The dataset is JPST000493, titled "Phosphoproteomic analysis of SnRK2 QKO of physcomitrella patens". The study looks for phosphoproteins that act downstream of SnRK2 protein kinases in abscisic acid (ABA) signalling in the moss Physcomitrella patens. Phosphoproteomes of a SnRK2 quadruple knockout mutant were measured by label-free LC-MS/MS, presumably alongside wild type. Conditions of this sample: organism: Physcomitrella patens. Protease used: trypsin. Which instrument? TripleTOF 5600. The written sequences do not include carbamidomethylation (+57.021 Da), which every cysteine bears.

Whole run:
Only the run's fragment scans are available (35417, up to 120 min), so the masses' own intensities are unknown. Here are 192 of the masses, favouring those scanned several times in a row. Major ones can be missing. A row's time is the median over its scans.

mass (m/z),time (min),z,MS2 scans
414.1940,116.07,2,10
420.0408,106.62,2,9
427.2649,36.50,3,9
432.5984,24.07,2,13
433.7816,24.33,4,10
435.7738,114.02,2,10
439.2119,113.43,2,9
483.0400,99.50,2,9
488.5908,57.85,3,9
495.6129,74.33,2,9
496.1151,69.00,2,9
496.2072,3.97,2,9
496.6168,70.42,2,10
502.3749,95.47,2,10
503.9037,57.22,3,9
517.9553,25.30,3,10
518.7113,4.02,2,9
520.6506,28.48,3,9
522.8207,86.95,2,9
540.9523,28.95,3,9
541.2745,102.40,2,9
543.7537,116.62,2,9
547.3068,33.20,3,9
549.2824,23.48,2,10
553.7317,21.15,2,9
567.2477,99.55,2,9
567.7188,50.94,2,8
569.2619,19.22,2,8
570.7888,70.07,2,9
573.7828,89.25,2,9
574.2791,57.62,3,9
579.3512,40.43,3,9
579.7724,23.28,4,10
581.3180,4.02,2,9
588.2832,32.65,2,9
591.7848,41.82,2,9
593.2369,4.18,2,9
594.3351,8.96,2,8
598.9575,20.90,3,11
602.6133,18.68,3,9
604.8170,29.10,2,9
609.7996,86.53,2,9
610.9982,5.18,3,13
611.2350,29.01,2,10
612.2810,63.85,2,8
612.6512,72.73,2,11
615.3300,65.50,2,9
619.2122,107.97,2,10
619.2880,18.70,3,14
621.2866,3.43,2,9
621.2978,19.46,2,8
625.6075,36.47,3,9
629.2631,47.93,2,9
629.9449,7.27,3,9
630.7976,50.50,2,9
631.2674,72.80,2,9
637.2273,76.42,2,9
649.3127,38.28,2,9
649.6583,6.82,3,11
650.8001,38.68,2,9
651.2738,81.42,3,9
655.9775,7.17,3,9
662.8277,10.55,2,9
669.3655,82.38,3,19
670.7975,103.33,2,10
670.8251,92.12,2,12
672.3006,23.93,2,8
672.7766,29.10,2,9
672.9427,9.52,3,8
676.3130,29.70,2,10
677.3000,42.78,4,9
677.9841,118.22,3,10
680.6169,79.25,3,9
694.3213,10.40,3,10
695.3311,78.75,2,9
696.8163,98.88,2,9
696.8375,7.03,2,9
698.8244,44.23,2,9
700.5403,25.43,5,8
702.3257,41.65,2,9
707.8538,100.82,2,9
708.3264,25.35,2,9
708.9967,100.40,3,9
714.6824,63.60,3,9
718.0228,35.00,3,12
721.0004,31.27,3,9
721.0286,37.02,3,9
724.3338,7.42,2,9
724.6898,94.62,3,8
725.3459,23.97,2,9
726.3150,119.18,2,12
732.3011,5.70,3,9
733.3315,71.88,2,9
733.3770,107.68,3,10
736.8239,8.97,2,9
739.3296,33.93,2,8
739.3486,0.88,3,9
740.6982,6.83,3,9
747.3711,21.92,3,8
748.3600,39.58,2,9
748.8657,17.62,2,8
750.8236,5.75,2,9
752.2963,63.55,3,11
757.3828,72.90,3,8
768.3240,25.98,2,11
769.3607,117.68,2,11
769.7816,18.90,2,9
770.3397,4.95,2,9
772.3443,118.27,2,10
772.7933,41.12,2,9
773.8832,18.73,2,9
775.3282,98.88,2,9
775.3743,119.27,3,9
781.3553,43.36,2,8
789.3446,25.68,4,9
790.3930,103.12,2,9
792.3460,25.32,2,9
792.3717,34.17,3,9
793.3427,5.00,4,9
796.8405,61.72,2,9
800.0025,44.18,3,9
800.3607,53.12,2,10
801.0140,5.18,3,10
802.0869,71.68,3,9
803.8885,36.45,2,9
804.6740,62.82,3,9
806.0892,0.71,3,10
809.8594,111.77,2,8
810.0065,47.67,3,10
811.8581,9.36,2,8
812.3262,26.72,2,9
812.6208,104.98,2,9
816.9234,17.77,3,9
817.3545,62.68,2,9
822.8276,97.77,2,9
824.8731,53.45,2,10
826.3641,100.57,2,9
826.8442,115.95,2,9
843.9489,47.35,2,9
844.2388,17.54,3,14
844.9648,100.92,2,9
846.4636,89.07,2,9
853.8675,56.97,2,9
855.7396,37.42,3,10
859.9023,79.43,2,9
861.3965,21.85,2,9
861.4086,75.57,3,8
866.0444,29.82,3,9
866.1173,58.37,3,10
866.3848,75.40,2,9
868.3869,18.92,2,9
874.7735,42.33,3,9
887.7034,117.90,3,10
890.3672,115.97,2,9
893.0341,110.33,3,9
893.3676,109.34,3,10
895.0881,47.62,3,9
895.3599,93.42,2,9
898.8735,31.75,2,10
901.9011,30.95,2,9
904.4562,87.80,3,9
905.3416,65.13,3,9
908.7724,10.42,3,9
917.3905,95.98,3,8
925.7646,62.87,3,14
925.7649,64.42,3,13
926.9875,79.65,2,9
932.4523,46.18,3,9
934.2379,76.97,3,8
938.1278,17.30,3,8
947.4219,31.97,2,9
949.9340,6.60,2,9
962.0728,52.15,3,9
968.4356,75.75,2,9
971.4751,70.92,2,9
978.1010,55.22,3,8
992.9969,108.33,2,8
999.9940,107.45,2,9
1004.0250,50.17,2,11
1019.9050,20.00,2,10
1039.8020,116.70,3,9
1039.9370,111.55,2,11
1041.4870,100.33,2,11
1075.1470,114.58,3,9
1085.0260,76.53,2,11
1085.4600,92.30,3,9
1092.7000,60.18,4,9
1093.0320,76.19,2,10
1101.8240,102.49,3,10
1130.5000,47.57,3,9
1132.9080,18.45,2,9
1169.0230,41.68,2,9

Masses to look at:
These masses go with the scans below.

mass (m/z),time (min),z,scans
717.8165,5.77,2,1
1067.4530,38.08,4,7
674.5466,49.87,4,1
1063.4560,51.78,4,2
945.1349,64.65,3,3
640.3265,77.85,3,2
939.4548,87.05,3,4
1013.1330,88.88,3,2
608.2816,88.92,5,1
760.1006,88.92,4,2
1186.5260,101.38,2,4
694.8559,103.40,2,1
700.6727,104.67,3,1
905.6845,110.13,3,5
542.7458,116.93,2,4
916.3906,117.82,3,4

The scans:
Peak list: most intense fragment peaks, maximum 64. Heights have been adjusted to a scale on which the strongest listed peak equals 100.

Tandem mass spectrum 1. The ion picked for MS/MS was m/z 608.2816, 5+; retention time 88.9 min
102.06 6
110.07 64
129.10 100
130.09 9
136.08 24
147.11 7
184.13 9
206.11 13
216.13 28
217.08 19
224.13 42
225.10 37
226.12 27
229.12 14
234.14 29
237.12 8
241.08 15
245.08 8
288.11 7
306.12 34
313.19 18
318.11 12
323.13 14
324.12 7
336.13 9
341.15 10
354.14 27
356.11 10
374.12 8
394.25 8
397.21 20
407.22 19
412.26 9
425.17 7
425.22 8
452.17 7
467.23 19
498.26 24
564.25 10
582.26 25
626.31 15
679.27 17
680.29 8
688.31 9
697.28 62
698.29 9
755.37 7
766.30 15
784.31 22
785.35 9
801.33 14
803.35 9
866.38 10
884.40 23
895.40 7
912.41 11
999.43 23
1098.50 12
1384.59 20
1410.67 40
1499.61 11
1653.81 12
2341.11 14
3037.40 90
Fragment assignments: {"147.11": "y1", "234.14": "y2", "397.21": "y3", "498.26": "y4", "626.31": "y5", "755.37": "y6", "884.40": "y7", "999.43": "y8", "1098.50": "y9", "1410.67": "y12", "1653.81": "y14", "2341.11": "y20", "225.10": "b2", "354.14": "b3", "467.23": "b4", "582.26": "b5", "697.28": "b6", "784.31": "b7", "912.41": "b8", "1384.59": "b12", "1499.61": "b13", "129.10": "y1-H2O", "130.09": "y1-NH3", "216.13": "y2-H2O", "866.38": "y7-H2O", "336.13": "b3-H2O", "564.25": "b5-H2O", "679.27": "b6-H2O", "766.30": "b7-H2O", "3037.40": "p", "217.08": "int SE", "245.08": "int ED", "313.19": "int KPS", "356.11": "int EED-H2O", "374.12": "int EED", "412.26": "int PSKV", "102.06": "immonium E", "110.07": "immonium H", "136.08": "immonium Y"}
First choice: HSEIDDSKVEEDDKPSKVDEEQTYSK
Est. probability: 0.99

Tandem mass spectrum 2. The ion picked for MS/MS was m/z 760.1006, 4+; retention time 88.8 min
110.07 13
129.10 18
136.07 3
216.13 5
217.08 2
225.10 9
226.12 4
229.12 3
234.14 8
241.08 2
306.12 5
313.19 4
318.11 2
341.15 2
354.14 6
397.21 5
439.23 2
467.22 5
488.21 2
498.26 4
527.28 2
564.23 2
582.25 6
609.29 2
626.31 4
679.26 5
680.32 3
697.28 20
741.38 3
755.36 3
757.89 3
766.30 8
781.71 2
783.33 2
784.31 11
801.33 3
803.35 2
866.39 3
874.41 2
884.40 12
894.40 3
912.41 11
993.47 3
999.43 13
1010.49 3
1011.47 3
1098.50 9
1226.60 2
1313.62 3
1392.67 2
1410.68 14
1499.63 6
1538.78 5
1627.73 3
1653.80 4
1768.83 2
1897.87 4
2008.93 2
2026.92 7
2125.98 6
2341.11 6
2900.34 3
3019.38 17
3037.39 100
The same neutral mass as scan 1, in a different charge state and at about the same time. Shared peaks include scan 1's y5, y6, y7, y8, y9, y12, y14 and y20.
Fragment assignments: {"234.14": "y2", "397.21": "y3", "498.26": "y4", "626.31": "y5", "755.36": "y6", "884.40": "y7", "999.43": "y8", "1098.50": "y9", "1226.60": "y10", "1313.62": "y11", "1410.68": "y12", "1538.78": "y13", "1653.80": "y14", "1768.83": "y15", "1897.87": "y16", "2026.92": "y17", "2125.98": "y18", "2341.11": "y20", "2900.34": "y25", "225.10": "b2", "354.14": "b3", "467.22": "b4", "582.25": "b5", "697.28": "b6", "784.31": "b7", "912.41": "b8", "1011.47": "b9", "1499.63": "b13", "1627.73": "b14", "680.32": "b18^3", "129.10": "y1-H2O", "216.13": "y2-H2O", "609.29": "y5-NH3", "866.39": "y7-H2O", "1392.67": "y12-H2O", "2008.93": "y17-H2O", "564.23": "b5-H2O", "679.26": "b6-H2O", "766.30": "b7-H2O", "894.40": "b8-H2O", "993.47": "b9-H2O", "439.23": "a4", "3037.39": "p", "217.08": "int SE", "229.12": "int ID", "313.19": "int KPS", "110.07": "immonium H", "136.07": "immonium Y"}
First choice: HSEIDDSKVEEDDKPSKVDEEQTYSK
Est. probability: 0.99

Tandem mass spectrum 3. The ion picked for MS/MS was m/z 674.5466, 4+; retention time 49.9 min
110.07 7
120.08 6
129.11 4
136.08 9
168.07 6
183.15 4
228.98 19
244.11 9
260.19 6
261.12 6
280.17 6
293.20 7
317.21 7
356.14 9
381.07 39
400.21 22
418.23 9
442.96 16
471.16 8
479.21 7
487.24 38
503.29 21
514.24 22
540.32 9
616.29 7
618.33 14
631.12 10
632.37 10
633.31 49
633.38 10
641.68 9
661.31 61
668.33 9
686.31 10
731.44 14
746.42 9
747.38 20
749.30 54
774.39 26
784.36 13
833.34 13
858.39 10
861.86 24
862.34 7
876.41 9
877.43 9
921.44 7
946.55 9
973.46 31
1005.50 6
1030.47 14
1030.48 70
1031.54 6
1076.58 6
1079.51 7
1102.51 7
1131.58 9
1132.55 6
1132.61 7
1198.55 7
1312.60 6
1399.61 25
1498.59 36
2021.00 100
Fragment assignments: {"260.19": "y2", "317.21": "y3", "503.29": "y4", "618.33": "y5", "747.38": "y6", "876.41": "y7", "973.46": "y8", "487.24": "y8^2", "1030.48": "y9", "1198.55": "y11", "1312.60": "y12", "514.24": "b6", "661.31": "b7", "774.39": "b8", "921.44": "b9", "749.30": "b14^2", "833.34": "b16^2", "861.86": "b17^2", "858.39": "y7-H2O", "1399.61": "b14-H3PO4", "784.36": "b16-H3PO4^2", "633.31": "a7", "356.14": "int PEE", "110.07": "immonium H", "120.08": "immonium F"}
First choice: RGADGGFIM(+15.99)S(+79.97)ASHNPAGPEEDWGIK
Est. probability: 0.70
Competing matches: RGADGGFIM(+15.99)SAS(+79.97)HNPAGPEEDWGIK (0.30)

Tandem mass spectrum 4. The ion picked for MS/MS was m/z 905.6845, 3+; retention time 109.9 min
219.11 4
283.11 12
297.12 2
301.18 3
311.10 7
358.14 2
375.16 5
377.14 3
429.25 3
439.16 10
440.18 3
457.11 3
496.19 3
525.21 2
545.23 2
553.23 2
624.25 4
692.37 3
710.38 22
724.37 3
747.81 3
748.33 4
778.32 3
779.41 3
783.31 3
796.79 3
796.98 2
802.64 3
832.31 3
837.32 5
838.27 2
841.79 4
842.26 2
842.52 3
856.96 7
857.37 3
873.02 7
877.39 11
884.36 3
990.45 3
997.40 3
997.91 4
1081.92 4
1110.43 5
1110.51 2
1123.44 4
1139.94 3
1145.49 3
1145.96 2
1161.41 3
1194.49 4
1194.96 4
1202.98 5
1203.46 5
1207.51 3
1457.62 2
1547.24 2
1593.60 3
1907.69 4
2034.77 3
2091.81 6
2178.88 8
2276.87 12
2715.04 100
Fragment assignments: {"301.18": "y3", "429.25": "y5", "2034.77": "y22", "2091.81": "y23", "1110.43": "y25^2", "2276.87": "y26", "1202.98": "y27^2", "311.10": "b2", "439.16": "b3", "496.19": "b4", "624.25": "b6", "1194.49": "y27-NH3^2", "375.16": "b3-CH4SO", "283.11": "a2", "884.36": "p-CH4SO^3", "2715.04": "p"}
First choice: M(+15.99)YQGAGGDM(+15.99)DGAMDDDAPAPSGGSGAGPK
Est. probability: 0.45
Competing matches: M(+15.99)YQGAGGDMDGAM(+15.99)DDDAPAPSGGSGAGPK (0.45)

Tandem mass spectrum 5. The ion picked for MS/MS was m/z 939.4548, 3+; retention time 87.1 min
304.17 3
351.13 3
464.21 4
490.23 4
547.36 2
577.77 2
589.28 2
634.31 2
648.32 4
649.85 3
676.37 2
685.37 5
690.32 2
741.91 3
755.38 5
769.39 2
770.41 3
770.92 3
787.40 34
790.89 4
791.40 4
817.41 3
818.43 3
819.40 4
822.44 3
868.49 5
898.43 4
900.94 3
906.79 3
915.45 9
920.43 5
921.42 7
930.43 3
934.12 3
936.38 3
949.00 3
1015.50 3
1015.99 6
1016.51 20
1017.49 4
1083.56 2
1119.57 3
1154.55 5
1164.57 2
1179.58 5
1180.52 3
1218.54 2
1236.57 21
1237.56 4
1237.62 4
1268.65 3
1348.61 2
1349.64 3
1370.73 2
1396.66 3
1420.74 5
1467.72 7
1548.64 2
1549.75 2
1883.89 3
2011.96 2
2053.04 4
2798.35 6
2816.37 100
Fragment assignments: {"490.23": "y4", "589.28": "y5", "787.40": "y7", "915.45": "y8", "1016.51": "y9", "1179.58": "y10", "1236.57": "y11", "1349.64": "y12", "1549.75": "y14", "949.00": "y17^2", "2053.04": "y18", "1083.56": "y19^2", "920.43": "b8", "1017.49": "b9", "1154.55": "b10", "577.77": "b10^2", "634.31": "b11^2", "1396.66": "b12", "1467.72": "b13", "790.89": "b14^2", "819.40": "b15^2", "900.94": "b16^2", "1015.50": "b18^2", "769.39": "y7-H2O", "898.43": "y8-NH3", "822.44": "b8-H3PO4", "649.85": "b12-H3PO4^2", "690.32": "b12-NH3^2", "685.37": "b13-H3PO4^2", "741.91": "b14-H3PO4^2", "770.41": "b15-H3PO4^2", "1883.89": "b17-H2O", "2011.96": "b18-H2O", "906.79": "p-H3PO4^3", "2816.37": "p"}
First choice: (-17.03)-QSS(+79.97)TLALRPHLEALGYTQPTVGEER
Est. probability: 0.35
Competing matches: (-17.03)-QS(+79.97)STLALRPHLEALGYTQPTVGEER (0.30); (-17.03)-QSST(+79.97)LALRPHLEALGYTQPTVGEER (0.30)

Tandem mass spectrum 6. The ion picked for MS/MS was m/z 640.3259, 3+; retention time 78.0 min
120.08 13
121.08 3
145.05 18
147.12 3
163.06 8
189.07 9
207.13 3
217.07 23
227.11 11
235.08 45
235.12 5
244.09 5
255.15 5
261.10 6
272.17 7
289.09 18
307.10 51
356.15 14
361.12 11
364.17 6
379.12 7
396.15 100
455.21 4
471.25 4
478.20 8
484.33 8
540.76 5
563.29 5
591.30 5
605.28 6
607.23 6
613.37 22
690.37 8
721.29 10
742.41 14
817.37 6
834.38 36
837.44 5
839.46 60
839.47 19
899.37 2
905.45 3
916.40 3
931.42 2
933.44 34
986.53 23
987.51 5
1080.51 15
Fragment assignments: {"272.17": "y2", "484.33": "y4", "613.37": "y5", "742.41": "y6", "839.46": "y7", "986.53": "y8", "244.09": "b2", "721.29": "b6", "834.38": "b7", "933.44": "b8", "1080.51": "b9", "540.76": "b9^2", "916.40": "b8-NH3", "905.45": "a8", "455.21": "int PEEV", "471.25": "int EEVL", "120.08": "immonium F"}
First choice: DQPHENLVFPEEVLPR
Est. probability: 0.99

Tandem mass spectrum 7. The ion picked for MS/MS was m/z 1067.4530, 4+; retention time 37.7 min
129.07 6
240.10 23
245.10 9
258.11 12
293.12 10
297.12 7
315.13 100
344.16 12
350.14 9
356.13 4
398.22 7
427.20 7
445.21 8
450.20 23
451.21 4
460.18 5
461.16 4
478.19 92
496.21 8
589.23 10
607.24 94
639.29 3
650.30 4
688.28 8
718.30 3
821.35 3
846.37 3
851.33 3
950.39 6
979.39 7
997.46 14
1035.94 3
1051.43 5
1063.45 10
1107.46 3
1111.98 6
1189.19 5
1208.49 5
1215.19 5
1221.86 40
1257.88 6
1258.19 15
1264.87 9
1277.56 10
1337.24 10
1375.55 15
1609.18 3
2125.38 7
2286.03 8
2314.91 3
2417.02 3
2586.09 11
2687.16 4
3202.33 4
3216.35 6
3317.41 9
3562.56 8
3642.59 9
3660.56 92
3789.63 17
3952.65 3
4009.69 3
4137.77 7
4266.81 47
Fragment assignments: {"398.22": "y4", "650.30": "y6", "997.46": "y9", "1375.55": "y12", "688.28": "y12^2", "1107.46": "y20^2", "2314.91": "y21", "1208.49": "y22^2", "2586.09": "y24", "2687.16": "y25", "3216.35": "y30", "3317.41": "y31", "3660.56": "y34", "3789.63": "y35", "3952.65": "y36", "4009.69": "y37", "1337.24": "y37^3", "4137.77": "y38", "258.11": "b2", "315.13": "b3", "478.19": "b4", "607.24": "b5", "851.33": "b7", "950.39": "b8", "1051.43": "b9", "496.21": "y5-NH3", "1277.56": "y12-H3PO4", "639.29": "y12-H3PO4^2", "3562.56": "y34-H3PO4", "3642.59": "y34-H2O", "240.10": "b2-H2O", "297.12": "b3-H2O", "460.18": "b4-H2O", "461.16": "b4-NH3", "589.23": "b5-H2O", "450.20": "a4", "4266.81": "p", "245.10": "int PM(+15.99)", "293.12": "int YE", "344.16": "int PM(+15.99)V", "350.14": "int GYE", "445.21": "int PM(+15.99)VT"}
First choice: (+42.01)-SQGYEPM(+15.99)VTSGEQQTGLTTAESADHIDPNS(+79.97)PSYHDGGHK
Est. probability: 0.90

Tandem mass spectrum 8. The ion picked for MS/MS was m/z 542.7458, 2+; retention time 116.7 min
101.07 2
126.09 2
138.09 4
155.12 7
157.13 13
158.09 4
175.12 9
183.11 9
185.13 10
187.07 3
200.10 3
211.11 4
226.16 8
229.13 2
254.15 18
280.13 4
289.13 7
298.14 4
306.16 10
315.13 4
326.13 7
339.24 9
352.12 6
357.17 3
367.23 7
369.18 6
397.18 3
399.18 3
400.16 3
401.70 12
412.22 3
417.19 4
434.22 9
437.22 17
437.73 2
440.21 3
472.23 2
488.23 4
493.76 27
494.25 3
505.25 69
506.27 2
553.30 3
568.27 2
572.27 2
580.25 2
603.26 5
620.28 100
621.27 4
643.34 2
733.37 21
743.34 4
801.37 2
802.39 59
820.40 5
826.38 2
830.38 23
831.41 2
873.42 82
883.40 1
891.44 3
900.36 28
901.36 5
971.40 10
Fragment assignments: {"175.12": "y1", "306.16": "y2", "434.22": "y3", "505.25": "y4", "620.28": "y5", "733.37": "y6", "900.36": "y7", "971.40": "y8", "185.13": "b2", "352.12": "b3", "158.09": "y1-NH3", "289.13": "y2-NH3", "417.19": "y3-NH3", "488.23": "y4-NH3", "603.26": "y5-NH3", "802.39": "y7-H3PO4", "401.70": "y7-H3PO4^2", "873.42": "y8-H3PO4", "437.22": "y8-H3PO4^2", "254.15": "b3-H3PO4", "367.23": "b4-H3PO4", "553.30": "b6-H3PO4", "157.13": "a2", "493.76": "p-H3PO4^2", "187.07": "int DA", "200.10": "int AQ", "315.13": "int DAQ", "101.07": "immonium Q"}
First choice: IAS(+79.97)IDAQMR
Est. probability: 0.99

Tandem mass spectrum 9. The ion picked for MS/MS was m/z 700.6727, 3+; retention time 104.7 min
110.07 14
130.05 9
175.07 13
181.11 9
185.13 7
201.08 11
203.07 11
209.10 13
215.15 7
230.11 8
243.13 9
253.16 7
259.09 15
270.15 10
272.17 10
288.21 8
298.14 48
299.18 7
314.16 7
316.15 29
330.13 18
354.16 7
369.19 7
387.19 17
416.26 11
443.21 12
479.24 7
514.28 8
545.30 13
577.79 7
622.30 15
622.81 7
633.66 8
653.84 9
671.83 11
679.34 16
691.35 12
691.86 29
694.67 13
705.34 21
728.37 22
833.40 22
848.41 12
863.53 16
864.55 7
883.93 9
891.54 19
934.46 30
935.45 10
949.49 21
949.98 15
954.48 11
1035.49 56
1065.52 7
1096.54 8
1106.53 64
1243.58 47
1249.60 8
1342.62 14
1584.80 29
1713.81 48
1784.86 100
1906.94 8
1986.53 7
Fragment assignments: {"288.21": "y2", "416.26": "y3", "545.30": "y4", "705.34": "y5", "833.40": "y6", "934.46": "y7", "1035.49": "y8", "1106.53": "y9", "1243.58": "y10", "622.30": "y10^2", "671.83": "y11^2", "728.37": "y12^2", "1584.80": "y13", "1713.81": "y14", "1784.86": "y15", "949.49": "y16^2", "203.07": "b2", "316.15": "b3", "387.19": "b4", "1065.52": "b10", "848.41": "y14-H2O^2", "883.93": "y15-H2O^2", "298.14": "b3-H2O", "1249.60": "b12-H2O", "175.07": "a2", "694.67": "p-H2O^3", "259.09": "int EE", "330.13": "int AEE", "443.21": "int LAEE", "110.07": "immonium H"}
First choice: DSLAEELVHATTQCEQLR
Est. probability: 0.99

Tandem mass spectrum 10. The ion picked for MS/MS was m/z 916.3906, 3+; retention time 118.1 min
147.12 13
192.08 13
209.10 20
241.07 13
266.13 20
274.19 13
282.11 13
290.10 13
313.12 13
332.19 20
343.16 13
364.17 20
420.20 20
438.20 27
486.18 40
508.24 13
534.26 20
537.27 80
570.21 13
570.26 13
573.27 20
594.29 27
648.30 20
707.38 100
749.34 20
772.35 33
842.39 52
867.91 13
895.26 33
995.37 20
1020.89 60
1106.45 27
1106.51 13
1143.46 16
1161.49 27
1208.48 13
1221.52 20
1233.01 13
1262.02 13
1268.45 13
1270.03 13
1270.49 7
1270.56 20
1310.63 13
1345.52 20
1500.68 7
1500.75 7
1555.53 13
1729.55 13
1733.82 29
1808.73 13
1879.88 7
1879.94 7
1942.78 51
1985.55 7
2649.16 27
Fragment assignments: {"332.19": "y4", "534.26": "y6", "648.30": "y7", "842.39": "y9", "1020.89": "y20^2", "1270.03": "y26^2", "209.10": "b2", "266.13": "b3", "438.20": "b5", "537.27": "b6", "594.29": "b7", "707.38": "b8", "1208.48": "b24^2", "570.26": "y12-H3PO4^2", "1942.78": "y20-H3PO4", "1233.01": "y25-NH3^2", "420.20": "b5-H2O"}
First choice: AHGTAVGLPSDADM(+15.99)GNS(+79.97)EVGHNAMGAGK
Est. probability: 0.80
Competing matches: AHGTAVGLPS(+79.97)DADM(+15.99)GNSEVGHNAMGAGK (0.10)

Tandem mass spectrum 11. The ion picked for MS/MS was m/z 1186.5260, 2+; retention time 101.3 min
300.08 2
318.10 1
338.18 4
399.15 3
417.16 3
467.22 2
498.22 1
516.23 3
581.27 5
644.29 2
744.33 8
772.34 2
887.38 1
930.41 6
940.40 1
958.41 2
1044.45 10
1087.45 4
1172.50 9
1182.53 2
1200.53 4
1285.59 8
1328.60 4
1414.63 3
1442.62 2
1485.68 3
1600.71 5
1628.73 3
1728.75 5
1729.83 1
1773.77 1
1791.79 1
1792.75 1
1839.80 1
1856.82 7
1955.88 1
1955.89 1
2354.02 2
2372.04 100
Fragment assignments: {"338.18": "y2", "467.22": "y3", "581.27": "y4", "744.33": "y5", "930.41": "y6", "1044.45": "y7", "1172.50": "y8", "1285.59": "y9", "1414.63": "y10", "1485.68": "y11", "1600.71": "y12", "1728.75": "y13", "1856.82": "y14", "1955.89": "y15", "318.10": "b3", "417.16": "b4", "516.23": "b5", "644.29": "b6", "772.34": "b7", "887.38": "b8", "958.41": "b9", "1087.45": "b10", "1200.53": "b11", "1328.60": "b12", "1442.62": "b13", "1628.73": "b14", "1791.79": "b15", "1839.80": "y14-NH3", "300.08": "b3-H2O", "399.15": "b4-H2O", "498.22": "b5-H2O", "940.40": "b9-H2O", "1182.53": "b11-H2O", "1773.77": "b15-H2O", "2372.04": "p"}
First choice: DDSVVQQDAELQNWYNEYR
Est. probability: 0.99

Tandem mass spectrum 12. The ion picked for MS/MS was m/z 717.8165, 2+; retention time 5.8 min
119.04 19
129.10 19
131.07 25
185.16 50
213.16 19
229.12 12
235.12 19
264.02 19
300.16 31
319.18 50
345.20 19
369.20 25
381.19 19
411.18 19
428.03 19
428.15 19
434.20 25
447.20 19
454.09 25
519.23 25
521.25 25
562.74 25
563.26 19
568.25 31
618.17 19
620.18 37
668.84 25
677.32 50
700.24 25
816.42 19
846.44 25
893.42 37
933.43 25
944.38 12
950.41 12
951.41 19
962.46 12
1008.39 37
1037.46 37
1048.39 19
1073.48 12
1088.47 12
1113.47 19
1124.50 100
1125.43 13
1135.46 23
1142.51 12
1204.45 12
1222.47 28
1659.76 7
Fragment assignments: {"319.18": "y3", "434.20": "y4", "677.32": "y7", "1048.39": "y10", "1135.46": "y11", "1222.47": "y12", "213.16": "b2", "893.42": "y9-H3PO4", "447.20": "y9-H3PO4^2", "1037.46": "y11-H3PO4", "519.23": "y11-H3PO4^2", "1124.50": "y12-H3PO4", "1204.45": "y12-H2O", "562.74": "y12-H3PO4^2", "816.42": "b9-H3PO4", "185.16": "a2", "668.84": "p-H3PO4^2"}
First choice: LVSSGFS(+79.97)GVSDGSR
Est. probability: 0.98

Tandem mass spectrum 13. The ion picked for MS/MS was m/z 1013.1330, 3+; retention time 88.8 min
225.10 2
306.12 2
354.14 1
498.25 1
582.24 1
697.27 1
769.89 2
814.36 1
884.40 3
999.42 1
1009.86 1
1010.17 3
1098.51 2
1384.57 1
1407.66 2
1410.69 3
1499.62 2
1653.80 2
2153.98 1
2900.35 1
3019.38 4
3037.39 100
The same neutral mass as scan 2, in a different charge state and at about the same time. The peaks in common include that scan's b13, y4, y7, y8, y9, y12, y14 and y25.
Fragment assignments: {"498.25": "y4", "884.40": "y7", "999.42": "y8", "1098.51": "y9", "1410.69": "y12", "769.89": "y13^2", "1653.80": "y14", "2900.35": "y25", "225.10": "b2", "354.14": "b3", "582.24": "b5", "697.27": "b6", "1384.57": "b12", "1499.62": "b13", "814.36": "b14^2", "2153.98": "b19", "3037.39": "p"}
First choice: HSEIDDSKVEEDDKPSKVDEEQTYSK
Est. probability: 0.90

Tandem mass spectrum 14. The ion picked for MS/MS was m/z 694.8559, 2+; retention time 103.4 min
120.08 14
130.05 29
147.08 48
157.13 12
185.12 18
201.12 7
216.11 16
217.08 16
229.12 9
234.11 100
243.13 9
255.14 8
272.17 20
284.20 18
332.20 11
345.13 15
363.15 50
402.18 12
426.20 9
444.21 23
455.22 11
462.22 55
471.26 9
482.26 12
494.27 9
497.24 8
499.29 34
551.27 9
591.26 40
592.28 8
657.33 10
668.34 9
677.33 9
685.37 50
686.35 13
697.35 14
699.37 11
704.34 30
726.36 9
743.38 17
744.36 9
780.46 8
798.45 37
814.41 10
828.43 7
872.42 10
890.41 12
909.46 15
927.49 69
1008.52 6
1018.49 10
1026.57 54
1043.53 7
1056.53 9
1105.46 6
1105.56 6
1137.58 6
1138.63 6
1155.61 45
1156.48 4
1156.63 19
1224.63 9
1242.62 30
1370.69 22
Fragment assignments: {"147.08": "y1", "234.11": "y2", "363.15": "y3", "462.22": "y4", "591.26": "y5", "704.34": "y6", "890.41": "y7", "1018.49": "y8", "284.20": "b3", "499.29": "b5", "685.37": "b6", "798.45": "b7", "927.49": "b8", "1026.57": "b9", "1155.61": "b10", "1242.62": "b11", "130.05": "y1-NH3", "217.08": "y2-NH3", "444.21": "y4-H2O", "872.42": "y7-H2O", "482.26": "b5-NH3", "668.34": "b6-NH3", "1137.58": "b10-H2O", "1224.63": "b11-H2O", "157.13": "a2", "686.35": "p-NH3^2", "201.12": "int EV-CO", "229.12": "int EV"}
First choice: ALVSQWLEVESQ
Est. probability: 0.99

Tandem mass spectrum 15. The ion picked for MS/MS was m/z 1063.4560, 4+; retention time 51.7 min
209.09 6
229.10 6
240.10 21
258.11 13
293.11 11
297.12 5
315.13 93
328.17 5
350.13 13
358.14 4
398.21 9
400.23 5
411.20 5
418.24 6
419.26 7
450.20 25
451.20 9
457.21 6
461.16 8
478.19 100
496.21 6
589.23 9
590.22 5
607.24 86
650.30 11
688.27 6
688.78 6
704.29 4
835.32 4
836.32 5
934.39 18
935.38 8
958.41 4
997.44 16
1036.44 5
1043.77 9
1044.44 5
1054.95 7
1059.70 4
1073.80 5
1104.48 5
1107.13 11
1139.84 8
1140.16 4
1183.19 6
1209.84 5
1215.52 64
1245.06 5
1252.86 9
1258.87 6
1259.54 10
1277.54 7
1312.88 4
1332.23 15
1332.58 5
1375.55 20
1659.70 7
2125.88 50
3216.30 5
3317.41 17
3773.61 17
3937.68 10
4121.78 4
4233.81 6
Relative to scan 7, this peptide measures about 15.99 Da lighter. Recurring here: scan 7's b5, y4, y6, y9, y12, y12^2, y30 and y31. Shifted by that mass: that scan's b8 to 934.39, y35 to 3773.61, y38 to 4121.78.
Fragment assignments: {"398.21": "y4", "650.30": "y6", "997.44": "y9", "1375.55": "y12", "688.27": "y12^2", "1043.77": "y29^3", "3216.30": "y30", "3317.41": "y31", "1183.19": "y33^3", "1215.52": "y34^3", "3773.61": "y35", "1312.88": "y36^3", "4121.78": "y38", "258.11": "b2", "315.13": "b3", "478.19": "b4", "607.24": "b5", "704.29": "b6", "835.32": "b7", "934.39": "b8", "496.21": "y5-NH3", "958.41": "y18-H3PO4^2", "240.10": "b2-H2O", "297.12": "b3-H2O", "461.16": "b4-NH3", "589.23": "b5-H2O", "590.22": "b5-NH3", "1104.48": "b10-H2O", "2125.88": "p^2", "293.11": "int YE", "350.13": "int GYE", "457.21": "int EPMV"}
First choice: (+42.01)-SQGYEPMVTSGEQQTGLTTAESADHIDPNS(+79.97)PSYHDGGHK
Est. probability: 0.90

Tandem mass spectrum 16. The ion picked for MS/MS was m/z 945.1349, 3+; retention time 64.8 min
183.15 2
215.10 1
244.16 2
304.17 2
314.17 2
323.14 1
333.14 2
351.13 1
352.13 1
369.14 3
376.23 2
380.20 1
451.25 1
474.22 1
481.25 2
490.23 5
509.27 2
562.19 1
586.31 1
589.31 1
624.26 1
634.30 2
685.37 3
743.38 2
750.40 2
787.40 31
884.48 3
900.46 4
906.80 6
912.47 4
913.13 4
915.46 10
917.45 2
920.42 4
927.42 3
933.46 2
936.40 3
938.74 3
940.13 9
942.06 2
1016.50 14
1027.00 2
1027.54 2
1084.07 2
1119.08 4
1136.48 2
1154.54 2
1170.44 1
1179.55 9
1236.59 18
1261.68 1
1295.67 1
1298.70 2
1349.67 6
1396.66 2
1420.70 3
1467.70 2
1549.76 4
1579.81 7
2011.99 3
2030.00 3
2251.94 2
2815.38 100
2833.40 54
Fragment assignments: {"304.17": "y2", "490.23": "y4", "787.40": "y7", "915.46": "y8", "1016.50": "y9", "1179.55": "y10", "1236.59": "y11", "1349.67": "y12", "1420.70": "y13", "1549.76": "y14", "900.46": "y16^2", "1119.08": "y20^2", "920.42": "b8-NH3", "1154.54": "b10-NH3", "634.30": "b11-NH3^2", "1396.66": "b12-NH3", "1467.70": "b13-NH3", "1579.81": "b14-H2O", "2030.00": "b18-NH3", "912.47": "p-H3PO4^3", "2833.40": "p"}
First choice: QS(+79.97)STLALRPHLEALGYTQPTVGEER
Est. probability: 0.40
Competing matches: QSS(+79.97)TLALRPHLEALGYTQPTVGEER (0.40); QSST(+79.97)LALRPHLEALGYTQPTVGEER (0.20)

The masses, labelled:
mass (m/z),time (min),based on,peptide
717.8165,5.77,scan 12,LVSSGFS(+79.97)GVSDGSR
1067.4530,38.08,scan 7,(+42.01)-SQGYEPM(+15.99)VTSGEQQTGLTTAESADHIDPNS(+79.97)PSYHDGGHK
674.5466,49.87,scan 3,RGADGGFIM(+15.99)S(+79.97)ASHNPAGPEEDWGIK (site uncertain)
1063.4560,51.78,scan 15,(+42.01)-SQGYEPMVTSGEQQTGLTTAESADHIDPNS(+79.97)PSYHDGGHK
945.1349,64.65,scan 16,QS(+79.97)STLALRPHLEALGYTQPTVGEER (site uncertain)
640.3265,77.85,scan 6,DQPHENLVFPEEVLPR
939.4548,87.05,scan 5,(-17.03)-QSS(+79.97)TLALRPHLEALGYTQPTVGEER (site uncertain)
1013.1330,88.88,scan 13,HSEIDDSKVEEDDKPSKVDEEQTYSK
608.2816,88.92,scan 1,HSEIDDSKVEEDDKPSKVDEEQTYSK
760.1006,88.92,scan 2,HSEIDDSKVEEDDKPSKVDEEQTYSK
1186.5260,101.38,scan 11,DDSVVQQDAELQNWYNEYR
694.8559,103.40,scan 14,ALVSQWLEVESQ
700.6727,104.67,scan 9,DSLAEELVHATTQCEQLR
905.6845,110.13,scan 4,M(+15.99)YQGAGGDM(+15.99)DGAMDDDAPAPSGGSGAGPK (site uncertain)
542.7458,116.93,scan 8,IAS(+79.97)IDAQMR
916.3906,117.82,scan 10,AHGTAVGLPSDADM(+15.99)GNS(+79.97)EVGHNAMGAGK (site uncertain)